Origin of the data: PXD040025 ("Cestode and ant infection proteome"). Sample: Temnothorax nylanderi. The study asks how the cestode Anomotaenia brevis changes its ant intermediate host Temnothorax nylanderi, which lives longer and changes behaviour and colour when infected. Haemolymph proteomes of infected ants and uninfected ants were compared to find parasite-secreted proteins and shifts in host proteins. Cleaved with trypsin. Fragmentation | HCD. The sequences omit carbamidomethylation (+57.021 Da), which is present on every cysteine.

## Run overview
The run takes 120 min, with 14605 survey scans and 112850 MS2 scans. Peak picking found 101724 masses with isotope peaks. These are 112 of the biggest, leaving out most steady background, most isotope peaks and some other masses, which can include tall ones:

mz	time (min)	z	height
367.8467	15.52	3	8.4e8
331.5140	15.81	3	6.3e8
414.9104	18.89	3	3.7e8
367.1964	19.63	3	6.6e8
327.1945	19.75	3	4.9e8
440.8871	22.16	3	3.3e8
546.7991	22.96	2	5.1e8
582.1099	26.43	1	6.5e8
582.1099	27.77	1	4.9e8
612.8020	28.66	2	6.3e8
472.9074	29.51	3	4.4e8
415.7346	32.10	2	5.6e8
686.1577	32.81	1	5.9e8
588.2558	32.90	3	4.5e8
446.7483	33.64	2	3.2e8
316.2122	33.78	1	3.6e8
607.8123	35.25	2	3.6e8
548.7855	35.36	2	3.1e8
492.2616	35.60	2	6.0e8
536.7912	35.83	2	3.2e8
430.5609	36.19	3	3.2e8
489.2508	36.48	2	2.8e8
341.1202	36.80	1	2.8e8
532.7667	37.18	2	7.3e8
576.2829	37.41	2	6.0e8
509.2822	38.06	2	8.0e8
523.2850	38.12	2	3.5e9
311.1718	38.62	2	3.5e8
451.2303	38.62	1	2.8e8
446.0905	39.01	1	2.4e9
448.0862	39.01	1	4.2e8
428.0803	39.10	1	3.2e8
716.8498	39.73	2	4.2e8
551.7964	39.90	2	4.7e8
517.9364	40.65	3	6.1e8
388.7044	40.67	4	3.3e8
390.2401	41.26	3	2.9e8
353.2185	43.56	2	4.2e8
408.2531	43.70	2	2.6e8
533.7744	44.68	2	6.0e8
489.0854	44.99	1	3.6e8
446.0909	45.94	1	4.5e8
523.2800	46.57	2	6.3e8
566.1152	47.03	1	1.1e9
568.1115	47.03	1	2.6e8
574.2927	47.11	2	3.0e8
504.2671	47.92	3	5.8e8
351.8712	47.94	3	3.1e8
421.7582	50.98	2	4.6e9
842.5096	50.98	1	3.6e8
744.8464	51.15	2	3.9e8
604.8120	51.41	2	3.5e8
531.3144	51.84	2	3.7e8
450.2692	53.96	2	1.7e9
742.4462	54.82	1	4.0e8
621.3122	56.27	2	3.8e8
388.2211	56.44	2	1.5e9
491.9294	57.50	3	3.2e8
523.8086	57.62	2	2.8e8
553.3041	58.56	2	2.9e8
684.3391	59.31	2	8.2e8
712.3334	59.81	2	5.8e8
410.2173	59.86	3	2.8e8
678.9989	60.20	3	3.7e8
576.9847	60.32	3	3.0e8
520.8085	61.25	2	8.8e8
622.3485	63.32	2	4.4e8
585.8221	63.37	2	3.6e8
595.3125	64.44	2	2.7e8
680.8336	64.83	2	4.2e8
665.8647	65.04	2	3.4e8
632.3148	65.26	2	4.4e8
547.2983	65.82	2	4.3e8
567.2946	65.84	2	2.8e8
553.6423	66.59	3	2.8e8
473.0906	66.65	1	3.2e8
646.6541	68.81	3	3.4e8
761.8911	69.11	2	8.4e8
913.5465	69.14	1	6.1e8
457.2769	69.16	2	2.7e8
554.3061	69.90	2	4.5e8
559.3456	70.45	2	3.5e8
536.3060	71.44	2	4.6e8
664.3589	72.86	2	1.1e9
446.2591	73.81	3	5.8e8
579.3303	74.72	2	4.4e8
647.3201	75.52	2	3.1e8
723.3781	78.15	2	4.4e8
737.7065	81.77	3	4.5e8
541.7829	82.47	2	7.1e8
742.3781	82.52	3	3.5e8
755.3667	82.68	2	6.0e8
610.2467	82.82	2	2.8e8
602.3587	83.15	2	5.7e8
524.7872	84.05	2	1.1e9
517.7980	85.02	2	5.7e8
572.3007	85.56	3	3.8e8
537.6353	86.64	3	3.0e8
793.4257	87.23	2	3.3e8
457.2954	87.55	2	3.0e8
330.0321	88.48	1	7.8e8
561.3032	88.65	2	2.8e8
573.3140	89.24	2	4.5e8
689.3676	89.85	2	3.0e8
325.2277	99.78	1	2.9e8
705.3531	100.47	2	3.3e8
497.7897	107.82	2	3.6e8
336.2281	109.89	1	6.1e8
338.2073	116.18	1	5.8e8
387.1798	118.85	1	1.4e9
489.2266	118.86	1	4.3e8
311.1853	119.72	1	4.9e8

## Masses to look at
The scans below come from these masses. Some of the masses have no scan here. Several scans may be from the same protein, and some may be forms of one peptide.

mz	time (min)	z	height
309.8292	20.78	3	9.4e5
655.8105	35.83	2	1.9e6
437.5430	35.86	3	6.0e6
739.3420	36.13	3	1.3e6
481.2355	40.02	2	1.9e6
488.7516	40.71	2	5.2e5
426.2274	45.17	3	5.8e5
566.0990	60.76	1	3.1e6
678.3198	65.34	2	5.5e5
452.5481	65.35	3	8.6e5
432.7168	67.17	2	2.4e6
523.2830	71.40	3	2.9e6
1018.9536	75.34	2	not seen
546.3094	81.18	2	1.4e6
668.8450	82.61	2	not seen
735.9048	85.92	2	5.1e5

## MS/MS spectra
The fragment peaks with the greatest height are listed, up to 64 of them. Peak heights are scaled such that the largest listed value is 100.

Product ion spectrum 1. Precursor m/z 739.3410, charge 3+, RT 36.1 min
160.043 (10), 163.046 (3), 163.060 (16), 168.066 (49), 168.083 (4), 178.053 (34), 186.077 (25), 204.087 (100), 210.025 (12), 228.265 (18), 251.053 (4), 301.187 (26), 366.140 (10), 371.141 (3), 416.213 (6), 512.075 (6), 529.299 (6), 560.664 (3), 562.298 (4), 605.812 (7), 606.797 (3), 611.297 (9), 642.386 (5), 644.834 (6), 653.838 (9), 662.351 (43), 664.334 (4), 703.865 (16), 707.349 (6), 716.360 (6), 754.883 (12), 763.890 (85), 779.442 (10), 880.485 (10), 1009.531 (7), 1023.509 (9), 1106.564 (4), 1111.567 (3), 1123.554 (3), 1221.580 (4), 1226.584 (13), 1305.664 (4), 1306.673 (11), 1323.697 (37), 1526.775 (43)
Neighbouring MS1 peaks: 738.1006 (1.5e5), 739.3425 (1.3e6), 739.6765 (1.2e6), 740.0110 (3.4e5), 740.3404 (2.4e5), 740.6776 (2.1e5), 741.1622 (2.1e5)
Likeliest peptide: ISN(+892.32)ETHIIDGPK
Est. probability: 0.90
Protein: beta-N-acetylhexosaminidase (LOC112455105, A0A6J1PS29, Temnothorax curvispinosus)
Assignments:
ion	m/z
HexNAc-2H2O	168.066
HexNAc-H2O	186.077
HexNAc	204.087
y3	301.187
HexHexNAc	366.140
y4	416.213
y5	529.299
y10++	562.298
y11++	605.812
y6	642.386
Y0++	662.351
Y1++	763.890
y7	779.442
y8	880.485
y9	1009.531
b9	1023.509
y10-NH3	1106.564
y10	1123.554
Y0	1323.697
Y1	1526.775

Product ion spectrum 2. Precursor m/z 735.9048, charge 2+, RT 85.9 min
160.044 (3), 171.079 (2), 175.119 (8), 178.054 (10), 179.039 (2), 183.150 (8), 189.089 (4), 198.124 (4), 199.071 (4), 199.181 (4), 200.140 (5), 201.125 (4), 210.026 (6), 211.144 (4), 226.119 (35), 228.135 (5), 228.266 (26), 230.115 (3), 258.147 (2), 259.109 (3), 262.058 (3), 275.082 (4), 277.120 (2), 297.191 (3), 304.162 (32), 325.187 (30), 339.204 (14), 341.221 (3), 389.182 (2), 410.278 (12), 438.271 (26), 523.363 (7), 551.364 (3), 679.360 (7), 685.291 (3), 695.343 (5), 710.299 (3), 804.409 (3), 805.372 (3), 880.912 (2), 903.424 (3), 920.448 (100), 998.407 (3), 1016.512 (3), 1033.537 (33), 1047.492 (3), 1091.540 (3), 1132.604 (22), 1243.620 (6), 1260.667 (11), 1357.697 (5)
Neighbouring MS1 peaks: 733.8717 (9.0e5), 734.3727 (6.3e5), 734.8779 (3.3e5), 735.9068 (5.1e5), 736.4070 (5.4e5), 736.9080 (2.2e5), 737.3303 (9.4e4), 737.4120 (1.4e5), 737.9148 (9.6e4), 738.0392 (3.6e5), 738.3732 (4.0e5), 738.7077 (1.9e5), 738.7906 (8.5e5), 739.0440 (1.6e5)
Likeliest peptide: LPQVLPQYIDER
Est. probability: 0.99
Protein: Collagen alpha-1(XXIV) chain-like (LOC112467262, A0A6J1RFJ2, Temnothorax curvispinosus)
Assignments:
ion	m/z
y1	175.119
a2	183.150
int. PQ-CO	198.124
int. QV-CO	200.140
b2	211.144
int. PQ	226.119
int. QV	228.135
y2	304.162
int. PQV	325.187
b3	339.204
int. QVL	341.221
int. PQY	389.182
a4	410.278
b4	438.271
a5	523.363
b5	551.364
y11++	679.360
y5	695.343
y6-H2O	805.372
y7-NH3	903.424
y7	920.448
y8-NH3	1016.512
y8	1033.537
y9	1132.604
y10-NH3	1243.620
y10	1260.667
y11	1357.697

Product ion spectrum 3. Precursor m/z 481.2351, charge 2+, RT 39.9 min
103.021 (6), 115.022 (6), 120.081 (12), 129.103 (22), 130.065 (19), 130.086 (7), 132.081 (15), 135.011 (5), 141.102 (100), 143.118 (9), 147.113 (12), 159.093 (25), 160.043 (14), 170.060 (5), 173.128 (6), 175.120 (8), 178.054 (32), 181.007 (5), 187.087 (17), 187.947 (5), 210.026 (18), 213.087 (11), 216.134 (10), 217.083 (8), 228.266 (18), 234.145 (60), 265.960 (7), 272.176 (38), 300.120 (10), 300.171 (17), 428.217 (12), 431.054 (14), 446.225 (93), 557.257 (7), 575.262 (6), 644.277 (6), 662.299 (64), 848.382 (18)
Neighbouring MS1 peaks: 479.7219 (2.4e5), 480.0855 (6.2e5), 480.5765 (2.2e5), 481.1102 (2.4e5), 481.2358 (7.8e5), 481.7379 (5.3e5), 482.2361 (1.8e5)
Likeliest peptide: LWSEPDSK
Est. probability: 0.99
Protein: beta-N-acetylhexosaminidase (LOC112455105, A0A6J1PS29, Temnothorax curvispinosus)
Assignments:
ion	m/z
y1-H2O	129.103
y1-NH3	130.086
y1	147.113
Imm-W	159.093
int. PD	213.087
y2-H2O	216.134
int. SE	217.083
y2	234.145
a2	272.176
int. PDS	300.120
b2	300.171
y4-H2O	428.217
y4	446.225
y5-H2O	557.257
y5	575.262
y6	662.299
y7	848.382

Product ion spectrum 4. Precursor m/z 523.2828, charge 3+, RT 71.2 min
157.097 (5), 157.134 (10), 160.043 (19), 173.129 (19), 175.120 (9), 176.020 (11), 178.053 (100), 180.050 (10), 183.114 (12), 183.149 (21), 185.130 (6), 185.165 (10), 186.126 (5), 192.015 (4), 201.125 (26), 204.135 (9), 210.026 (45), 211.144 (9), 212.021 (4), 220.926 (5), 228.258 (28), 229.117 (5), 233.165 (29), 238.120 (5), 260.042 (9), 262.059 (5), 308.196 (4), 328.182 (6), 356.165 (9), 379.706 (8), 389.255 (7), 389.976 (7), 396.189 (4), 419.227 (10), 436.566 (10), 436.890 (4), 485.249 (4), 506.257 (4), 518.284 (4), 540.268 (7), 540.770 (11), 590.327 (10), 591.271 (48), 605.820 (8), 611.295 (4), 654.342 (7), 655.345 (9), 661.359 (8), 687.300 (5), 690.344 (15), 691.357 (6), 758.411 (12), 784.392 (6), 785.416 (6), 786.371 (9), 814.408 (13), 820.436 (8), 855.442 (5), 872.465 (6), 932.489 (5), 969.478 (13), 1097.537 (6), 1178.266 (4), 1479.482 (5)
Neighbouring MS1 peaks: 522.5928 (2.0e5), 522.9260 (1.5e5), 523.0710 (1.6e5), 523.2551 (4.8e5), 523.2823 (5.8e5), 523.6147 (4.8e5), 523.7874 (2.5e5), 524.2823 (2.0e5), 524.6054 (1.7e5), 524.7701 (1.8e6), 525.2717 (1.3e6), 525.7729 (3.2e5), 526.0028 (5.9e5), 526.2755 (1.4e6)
Likeliest peptide: FIPLQNAEHELTR
Est. probability: 0.90
Protein: palmitoyl-protein hydrolase (DBV15_00905, A0A4S2JCQ6, Temnothorax longispinosus)
Assignments:
ion	m/z
y1	175.120
y3-H2O++	186.126
a2	233.165
y5++	328.182
y3	389.255
y11+++	436.566
y8++	485.249
y4	518.284
y9-H2O++	540.268
y10++	605.820
y11++	654.342
y5	655.345
y6	784.392
y7	855.442
y8	969.478
y9	1097.537

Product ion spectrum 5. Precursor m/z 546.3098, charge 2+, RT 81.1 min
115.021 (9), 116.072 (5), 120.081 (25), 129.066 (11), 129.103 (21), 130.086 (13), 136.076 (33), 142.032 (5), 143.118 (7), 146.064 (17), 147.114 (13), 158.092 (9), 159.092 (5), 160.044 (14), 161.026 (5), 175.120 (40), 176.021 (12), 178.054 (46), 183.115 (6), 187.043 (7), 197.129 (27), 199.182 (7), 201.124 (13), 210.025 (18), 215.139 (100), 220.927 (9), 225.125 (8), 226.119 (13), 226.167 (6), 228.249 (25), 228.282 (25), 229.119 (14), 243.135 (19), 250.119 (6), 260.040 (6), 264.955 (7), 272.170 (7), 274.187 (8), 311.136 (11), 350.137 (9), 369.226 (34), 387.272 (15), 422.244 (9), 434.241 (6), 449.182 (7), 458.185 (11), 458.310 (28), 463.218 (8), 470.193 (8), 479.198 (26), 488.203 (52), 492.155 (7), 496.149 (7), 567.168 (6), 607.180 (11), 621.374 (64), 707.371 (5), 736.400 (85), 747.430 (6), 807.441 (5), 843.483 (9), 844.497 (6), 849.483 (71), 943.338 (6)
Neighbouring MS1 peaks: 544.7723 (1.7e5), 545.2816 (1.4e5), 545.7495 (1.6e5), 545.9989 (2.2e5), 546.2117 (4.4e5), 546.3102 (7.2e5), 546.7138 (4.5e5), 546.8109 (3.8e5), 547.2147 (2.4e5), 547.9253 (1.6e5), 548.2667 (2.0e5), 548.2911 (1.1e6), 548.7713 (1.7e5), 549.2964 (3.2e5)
Likeliest peptide: EIIDYALVR
Est. probability: 0.99
Protein: beta-N-acetylhexosaminidase (LOC112455105, A0A6J1PS29, Temnothorax curvispinosus)
Assignments:
ion	m/z
Imm-Y	136.076
y1-NH3	158.092
y1	175.120
int. ID-CO	201.124
a2	215.139
b2-H2O	225.125
int. ID	229.119
b2	243.135
y2	274.187
int. DYA	350.137
y3	387.272
y4	458.310
int. IDYA	463.218
y5	621.374
y6	736.400
y7	849.483

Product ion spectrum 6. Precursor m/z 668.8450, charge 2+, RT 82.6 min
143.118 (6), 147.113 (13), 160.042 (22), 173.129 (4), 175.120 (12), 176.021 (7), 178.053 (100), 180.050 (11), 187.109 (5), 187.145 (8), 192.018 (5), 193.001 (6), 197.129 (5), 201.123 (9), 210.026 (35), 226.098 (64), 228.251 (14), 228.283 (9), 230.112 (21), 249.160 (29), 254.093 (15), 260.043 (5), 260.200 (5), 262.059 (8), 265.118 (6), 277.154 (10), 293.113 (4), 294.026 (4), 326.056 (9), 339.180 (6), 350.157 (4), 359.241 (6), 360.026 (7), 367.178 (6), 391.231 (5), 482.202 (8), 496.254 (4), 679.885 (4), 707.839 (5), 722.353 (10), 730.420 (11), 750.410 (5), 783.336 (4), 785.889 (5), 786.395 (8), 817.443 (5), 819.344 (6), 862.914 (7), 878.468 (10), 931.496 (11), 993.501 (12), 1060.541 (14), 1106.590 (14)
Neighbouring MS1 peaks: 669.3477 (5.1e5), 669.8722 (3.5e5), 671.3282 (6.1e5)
Likeliest peptide: IYENSPLEMIK
Est. probability: 0.99
Protein: beta-N-acetylhexosaminidase (LOC112455105, A0A6J1PS29, Temnothorax curvispinosus)
Assignments:
ion	m/z
y1	147.113
a2	249.160
y2	260.200
b2	277.154
y3	391.231
y6	730.420
y7	817.443
y8	931.496
y9	1060.541

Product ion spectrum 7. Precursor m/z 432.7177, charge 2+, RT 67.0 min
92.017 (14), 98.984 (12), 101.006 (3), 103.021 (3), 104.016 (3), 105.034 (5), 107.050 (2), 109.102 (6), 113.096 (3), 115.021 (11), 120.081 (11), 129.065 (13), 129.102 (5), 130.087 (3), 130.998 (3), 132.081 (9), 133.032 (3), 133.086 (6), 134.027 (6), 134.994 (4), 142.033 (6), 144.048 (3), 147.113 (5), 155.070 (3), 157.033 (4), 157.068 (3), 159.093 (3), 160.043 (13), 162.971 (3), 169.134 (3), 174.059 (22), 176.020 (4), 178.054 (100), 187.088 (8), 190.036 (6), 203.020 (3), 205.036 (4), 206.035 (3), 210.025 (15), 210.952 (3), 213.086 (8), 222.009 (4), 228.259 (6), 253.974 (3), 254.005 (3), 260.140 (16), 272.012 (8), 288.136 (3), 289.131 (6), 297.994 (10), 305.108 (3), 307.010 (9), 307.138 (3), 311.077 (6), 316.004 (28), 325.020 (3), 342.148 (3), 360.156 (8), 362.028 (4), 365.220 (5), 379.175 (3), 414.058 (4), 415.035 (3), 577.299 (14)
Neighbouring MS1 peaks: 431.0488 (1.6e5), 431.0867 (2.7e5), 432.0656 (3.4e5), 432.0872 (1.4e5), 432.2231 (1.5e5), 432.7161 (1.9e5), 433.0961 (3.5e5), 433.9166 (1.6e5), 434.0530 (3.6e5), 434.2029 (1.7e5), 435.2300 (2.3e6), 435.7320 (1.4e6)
Likeliest peptide: TWPDFAK
Est. probability: 0.75
Next best: other (0.25)
Protein: beta-N-acetylhexosaminidase (LOC112455105, A0A6J1PS29, Temnothorax curvispinosus), if the peptide is right
Assignments:
ion	m/z
Imm-F	120.081
y1-H2O	129.102
y1-NH3	130.087
y1	147.113
Imm-W	159.093
a2	260.140
b2	288.136
y3	365.220
y5	577.299

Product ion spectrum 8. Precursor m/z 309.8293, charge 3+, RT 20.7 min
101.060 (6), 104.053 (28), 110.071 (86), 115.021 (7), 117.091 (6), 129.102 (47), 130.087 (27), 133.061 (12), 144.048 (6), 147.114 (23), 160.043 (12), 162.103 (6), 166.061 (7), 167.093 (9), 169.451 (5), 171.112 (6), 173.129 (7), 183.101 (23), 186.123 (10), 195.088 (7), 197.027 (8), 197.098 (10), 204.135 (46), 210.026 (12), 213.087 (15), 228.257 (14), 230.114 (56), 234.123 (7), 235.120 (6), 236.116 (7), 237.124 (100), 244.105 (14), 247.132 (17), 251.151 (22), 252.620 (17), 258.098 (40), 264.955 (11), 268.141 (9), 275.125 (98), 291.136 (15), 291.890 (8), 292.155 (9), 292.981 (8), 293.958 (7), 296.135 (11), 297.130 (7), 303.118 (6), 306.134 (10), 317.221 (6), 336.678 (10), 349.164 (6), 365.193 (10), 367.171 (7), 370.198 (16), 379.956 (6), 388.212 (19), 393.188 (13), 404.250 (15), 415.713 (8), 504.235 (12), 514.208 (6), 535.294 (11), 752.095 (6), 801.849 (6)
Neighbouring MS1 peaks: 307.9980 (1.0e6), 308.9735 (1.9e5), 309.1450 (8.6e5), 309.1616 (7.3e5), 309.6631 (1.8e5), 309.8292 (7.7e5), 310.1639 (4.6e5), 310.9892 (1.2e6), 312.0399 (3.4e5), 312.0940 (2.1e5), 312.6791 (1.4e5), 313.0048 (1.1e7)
Likeliest peptide: PTGHMSIGK
Est. probability: 0.99
Protein: beta-N-acetylhexosaminidase (LOC112455105, A0A6J1PS29, Temnothorax curvispinosus)
Assignments:
ion	m/z
Imm-M	104.053
Imm-H	110.071
y1-H2O	129.102
y1-NH3	130.087
y1	147.114
a2	171.112
y2-H2O	186.123
b4++	197.098
y2	204.135
int. TGH	296.135
b6-H2O++	297.130
b6++	306.134
y3	317.221
y6++	336.678
y7++	365.193
b4	393.188
y4	404.250
y8++	415.713
y5	535.294

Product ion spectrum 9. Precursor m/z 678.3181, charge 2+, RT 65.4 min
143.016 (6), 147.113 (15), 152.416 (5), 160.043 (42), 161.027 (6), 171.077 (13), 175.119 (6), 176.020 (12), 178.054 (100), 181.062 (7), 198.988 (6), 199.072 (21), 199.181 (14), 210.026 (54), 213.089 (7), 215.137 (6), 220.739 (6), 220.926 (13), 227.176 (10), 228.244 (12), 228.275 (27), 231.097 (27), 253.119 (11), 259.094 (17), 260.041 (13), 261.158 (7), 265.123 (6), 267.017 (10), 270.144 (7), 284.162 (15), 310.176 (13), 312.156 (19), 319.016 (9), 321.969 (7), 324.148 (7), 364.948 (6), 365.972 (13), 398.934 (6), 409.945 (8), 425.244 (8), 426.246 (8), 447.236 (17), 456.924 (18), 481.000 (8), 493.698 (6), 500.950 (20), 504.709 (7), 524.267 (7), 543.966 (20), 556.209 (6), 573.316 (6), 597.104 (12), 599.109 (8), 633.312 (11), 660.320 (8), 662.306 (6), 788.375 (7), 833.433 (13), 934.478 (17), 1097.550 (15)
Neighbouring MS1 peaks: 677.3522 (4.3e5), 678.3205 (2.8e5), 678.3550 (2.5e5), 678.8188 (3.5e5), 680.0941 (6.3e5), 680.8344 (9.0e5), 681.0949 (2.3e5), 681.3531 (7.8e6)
Likeliest peptide: EEYTSLWHYK
Est. probability: 0.99
Protein: beta-N-acetylhexosaminidase (LOC112455105, A0A6J1PS29, Temnothorax curvispinosus)
Assignments:
ion	m/z
y1	147.113
a2	231.097
b2	259.094
y2	310.176
y3	447.236
y4	633.312
y6	833.433
y7	934.478
y8	1097.550

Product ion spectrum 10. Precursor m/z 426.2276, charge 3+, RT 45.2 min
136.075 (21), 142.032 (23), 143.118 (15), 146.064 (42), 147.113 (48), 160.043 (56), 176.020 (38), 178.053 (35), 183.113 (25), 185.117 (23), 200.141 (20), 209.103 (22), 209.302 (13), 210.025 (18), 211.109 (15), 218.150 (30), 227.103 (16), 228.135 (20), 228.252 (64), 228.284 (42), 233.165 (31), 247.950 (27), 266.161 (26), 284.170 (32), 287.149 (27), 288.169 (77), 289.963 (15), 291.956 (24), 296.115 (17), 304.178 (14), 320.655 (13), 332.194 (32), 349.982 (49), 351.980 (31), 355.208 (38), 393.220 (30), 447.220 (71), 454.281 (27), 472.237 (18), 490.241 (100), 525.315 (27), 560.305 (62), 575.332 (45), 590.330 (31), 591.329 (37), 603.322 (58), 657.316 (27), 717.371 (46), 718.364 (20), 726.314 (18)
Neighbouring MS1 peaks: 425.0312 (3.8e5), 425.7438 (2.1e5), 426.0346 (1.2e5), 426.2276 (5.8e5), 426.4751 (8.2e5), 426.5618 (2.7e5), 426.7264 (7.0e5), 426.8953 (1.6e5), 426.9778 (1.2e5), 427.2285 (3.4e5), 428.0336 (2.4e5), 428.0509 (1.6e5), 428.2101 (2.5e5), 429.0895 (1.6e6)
Likeliest peptide: FREGLNLDNAK
Est. probability: 0.99
Protein: beta-N-acetylhexosaminidase (LOC112455105, A0A6J1PS29, Temnothorax curvispinosus)
Assignments:
ion	m/z
y1	147.113
y2-H2O	200.141
y2	218.150
b2-NH3	287.149
b2	304.178
y3	332.194
y4	447.220
b4-H2O	472.237
b4	490.241
y5	560.305
a5	575.332
b5	603.322
y6-NH3	657.316
b6	717.371

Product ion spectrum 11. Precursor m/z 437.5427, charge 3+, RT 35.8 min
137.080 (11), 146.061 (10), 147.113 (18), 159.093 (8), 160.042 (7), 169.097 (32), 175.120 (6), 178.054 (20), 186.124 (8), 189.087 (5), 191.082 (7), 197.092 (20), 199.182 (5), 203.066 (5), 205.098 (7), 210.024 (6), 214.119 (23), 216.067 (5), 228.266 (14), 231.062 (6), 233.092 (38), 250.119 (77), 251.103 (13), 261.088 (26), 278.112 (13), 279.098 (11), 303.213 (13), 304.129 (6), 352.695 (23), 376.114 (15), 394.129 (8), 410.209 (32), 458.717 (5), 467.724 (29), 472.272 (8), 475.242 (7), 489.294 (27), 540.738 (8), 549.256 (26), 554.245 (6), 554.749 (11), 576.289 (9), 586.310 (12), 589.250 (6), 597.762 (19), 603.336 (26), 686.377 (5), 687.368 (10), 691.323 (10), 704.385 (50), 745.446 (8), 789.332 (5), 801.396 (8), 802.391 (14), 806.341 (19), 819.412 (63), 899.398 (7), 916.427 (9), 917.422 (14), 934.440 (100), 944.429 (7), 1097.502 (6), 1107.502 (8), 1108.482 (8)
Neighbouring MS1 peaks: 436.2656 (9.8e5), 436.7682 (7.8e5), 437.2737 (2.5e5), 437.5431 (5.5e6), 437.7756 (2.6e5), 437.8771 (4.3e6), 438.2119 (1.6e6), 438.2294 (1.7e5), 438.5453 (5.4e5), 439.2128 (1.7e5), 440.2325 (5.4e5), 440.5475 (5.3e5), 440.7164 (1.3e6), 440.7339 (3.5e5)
Likeliest peptide: VNYDKDNWEK
Est. probability: 0.80
Next best: VNYDDKNWEK (0.10)
Protein: Aminopeptidase (LOC112457281, A0A6J1Q3D1, Temnothorax curvispinosus), if the peptide is right
Assignments, assuming the first:
ion	m/z
y1	147.113
Imm-W	159.093
a2	186.124
b2-NH3	197.092
b2	214.119
y6++	410.209
y7-H2O++	458.717
y7++	467.724
y8-NH3++	540.738
y8++	549.256
y4	576.289
y9-NH3++	597.762
y6-H2O	801.396
y6-NH3	802.391
y6	819.412
y7-H2O	916.427
y7-NH3	917.422
y7	934.440
y8	1097.502

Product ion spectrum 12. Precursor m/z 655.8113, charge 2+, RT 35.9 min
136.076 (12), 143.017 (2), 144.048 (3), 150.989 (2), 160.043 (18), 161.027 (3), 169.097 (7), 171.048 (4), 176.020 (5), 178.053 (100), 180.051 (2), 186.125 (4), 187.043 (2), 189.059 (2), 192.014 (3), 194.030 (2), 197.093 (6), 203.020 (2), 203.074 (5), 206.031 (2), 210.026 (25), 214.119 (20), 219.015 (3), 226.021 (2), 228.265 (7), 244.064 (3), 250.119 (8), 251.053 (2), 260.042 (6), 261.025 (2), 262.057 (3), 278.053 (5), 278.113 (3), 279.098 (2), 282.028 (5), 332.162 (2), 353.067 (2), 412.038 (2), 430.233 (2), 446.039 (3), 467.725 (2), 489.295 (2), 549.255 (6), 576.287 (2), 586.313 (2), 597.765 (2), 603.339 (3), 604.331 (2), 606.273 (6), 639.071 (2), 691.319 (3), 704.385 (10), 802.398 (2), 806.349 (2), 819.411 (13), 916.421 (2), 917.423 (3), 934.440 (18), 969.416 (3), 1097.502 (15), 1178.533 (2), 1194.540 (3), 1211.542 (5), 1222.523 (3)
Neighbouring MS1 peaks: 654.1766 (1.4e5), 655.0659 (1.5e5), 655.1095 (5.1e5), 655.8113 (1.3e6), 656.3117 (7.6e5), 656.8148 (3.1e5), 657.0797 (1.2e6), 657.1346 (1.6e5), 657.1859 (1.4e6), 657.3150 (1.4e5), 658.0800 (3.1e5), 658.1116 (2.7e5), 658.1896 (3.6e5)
Likeliest peptide: VNYDKDNWEK
Est. probability: 0.90
Protein: Aminopeptidase (LOC112457281, A0A6J1Q3D1, Temnothorax curvispinosus)
Assignments:
ion	m/z
Imm-Y	136.076
a2	186.125
b2-NH3	197.093
b2	214.119
y7++	467.725
y8++	549.255
y4	576.287
y9-NH3++	597.765
y9++	606.273
y5	691.319
y6-NH3	802.398
y6	819.411
y7-H2O	916.421
y7-NH3	917.423
y7	934.440
y8	1097.502
y9-NH3	1194.540
y9	1211.542

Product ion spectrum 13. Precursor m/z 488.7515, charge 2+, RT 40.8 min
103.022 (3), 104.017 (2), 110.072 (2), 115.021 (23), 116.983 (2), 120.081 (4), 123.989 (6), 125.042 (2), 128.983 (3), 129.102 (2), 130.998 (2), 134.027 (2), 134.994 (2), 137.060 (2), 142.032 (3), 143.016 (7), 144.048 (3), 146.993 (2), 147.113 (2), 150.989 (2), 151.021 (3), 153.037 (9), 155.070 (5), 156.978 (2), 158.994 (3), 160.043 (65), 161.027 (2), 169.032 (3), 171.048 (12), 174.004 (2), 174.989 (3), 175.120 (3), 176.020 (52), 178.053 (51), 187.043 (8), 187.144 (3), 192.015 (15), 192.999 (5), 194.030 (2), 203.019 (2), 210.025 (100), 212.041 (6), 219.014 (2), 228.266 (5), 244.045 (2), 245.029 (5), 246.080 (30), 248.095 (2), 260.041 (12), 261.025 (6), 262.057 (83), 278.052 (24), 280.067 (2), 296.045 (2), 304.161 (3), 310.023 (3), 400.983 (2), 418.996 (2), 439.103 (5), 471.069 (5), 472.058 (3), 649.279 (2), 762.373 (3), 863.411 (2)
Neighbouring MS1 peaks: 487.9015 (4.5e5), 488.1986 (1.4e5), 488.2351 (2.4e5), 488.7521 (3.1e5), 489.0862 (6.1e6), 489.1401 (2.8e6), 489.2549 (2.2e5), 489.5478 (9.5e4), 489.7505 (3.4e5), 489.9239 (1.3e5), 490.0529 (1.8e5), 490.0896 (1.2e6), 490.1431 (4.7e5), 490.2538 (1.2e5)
Likeliest peptide: LTLETDER
Est. probability: 0.90
Protein: beta-N-acetylhexosaminidase (LOC112455105, A0A6J1PS29, Temnothorax curvispinosus)
Assignments:
ion	m/z
y1	175.120
a2	187.144
y2	304.161
y5	649.279
y7	863.411

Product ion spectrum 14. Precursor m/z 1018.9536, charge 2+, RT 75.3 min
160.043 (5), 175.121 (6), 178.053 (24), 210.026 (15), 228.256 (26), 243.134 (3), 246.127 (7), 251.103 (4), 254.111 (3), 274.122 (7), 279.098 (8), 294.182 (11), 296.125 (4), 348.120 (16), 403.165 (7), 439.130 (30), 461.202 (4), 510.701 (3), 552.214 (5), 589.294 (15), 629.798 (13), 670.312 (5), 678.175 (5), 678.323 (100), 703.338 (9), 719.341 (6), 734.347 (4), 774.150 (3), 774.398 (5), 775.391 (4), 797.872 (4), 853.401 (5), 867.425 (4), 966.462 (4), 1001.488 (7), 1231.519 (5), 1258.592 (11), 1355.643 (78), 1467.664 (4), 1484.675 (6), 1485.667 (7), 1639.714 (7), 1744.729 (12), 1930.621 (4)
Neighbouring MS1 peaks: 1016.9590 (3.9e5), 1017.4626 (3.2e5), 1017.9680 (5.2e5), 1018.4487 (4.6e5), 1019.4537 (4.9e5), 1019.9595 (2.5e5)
Likeliest peptide: DYCLEPPCGQLNPTSER picked at isotope +1
Est. probability: 0.99
Protein: beta-N-acetylhexosaminidase (LOC112455105, A0A6J1PS29, Temnothorax curvispinosus)
Assignments:
ion	m/z
y1	175.121
int. LE	243.134
int. CL-CO	246.127
a2	251.103
int. CL	274.122
b2	279.098
int. CLE	403.165
b3	439.130
b4	552.214
y5	589.294
y11++	629.798
y12++	678.323
y6	703.338
y11	1258.592
y12	1355.643
y13-NH3	1467.664
y13	1484.675
y13 M+1	1485.667

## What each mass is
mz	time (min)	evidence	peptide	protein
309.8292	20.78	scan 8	PTGHMSIGK	beta-N-acetylhexosaminidase (A0A6J1PS29)
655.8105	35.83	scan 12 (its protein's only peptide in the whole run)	VNYDKDNWEK	Aminopeptidase (A0A6J1Q3D1) (rests on one peptide)
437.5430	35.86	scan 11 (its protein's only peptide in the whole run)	VNYDKDNWEK (uncertain)	Aminopeptidase (A0A6J1Q3D1), if the peptide is right (rests on one peptide)
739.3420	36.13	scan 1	ISN(+892.32)ETHIIDGPK	beta-N-acetylhexosaminidase (A0A6J1PS29)
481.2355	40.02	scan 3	LWSEPDSK	beta-N-acetylhexosaminidase (A0A6J1PS29)
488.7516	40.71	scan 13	LTLETDER	beta-N-acetylhexosaminidase (A0A6J1PS29)
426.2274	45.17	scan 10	FREGLNLDNAK	beta-N-acetylhexosaminidase (A0A6J1PS29)
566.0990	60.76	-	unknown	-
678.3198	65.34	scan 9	EEYTSLWHYK	beta-N-acetylhexosaminidase (A0A6J1PS29)
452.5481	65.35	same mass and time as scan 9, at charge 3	EEYTSLWHYK	beta-N-acetylhexosaminidase (A0A6J1PS29)
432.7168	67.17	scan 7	TWPDFAK (uncertain)	beta-N-acetylhexosaminidase (A0A6J1PS29), if the peptide is right
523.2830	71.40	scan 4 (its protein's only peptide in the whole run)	FIPLQNAEHELTR	palmitoyl-protein hydrolase (A0A4S2JCQ6) (rests on one peptide)
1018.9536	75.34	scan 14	DYCLEPPCGQLNPTSER picked at isotope +1	beta-N-acetylhexosaminidase (A0A6J1PS29)
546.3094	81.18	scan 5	EIIDYALVR	beta-N-acetylhexosaminidase (A0A6J1PS29)
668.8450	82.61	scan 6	IYENSPLEMIK	beta-N-acetylhexosaminidase (A0A6J1PS29)
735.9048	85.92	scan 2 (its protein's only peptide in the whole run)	LPQVLPQYIDER	Collagen alpha-1(XXIV) chain-like (A0A6J1RFJ2) (rests on one peptide)

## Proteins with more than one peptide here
- Scans 1, 3, 5, 6, 8, 9, 10, 13 and 14: 9 peptides of beta-N-acetylhexosaminidase (LOC112455105, A0A6J1PS29, Temnothorax curvispinosus). These scans cover residues 19-28, 66-74, 130-148, 194-205, 279-287, 323-339, 499-509 and 552-559 of its 597 residues. Scan 7 may belong here too.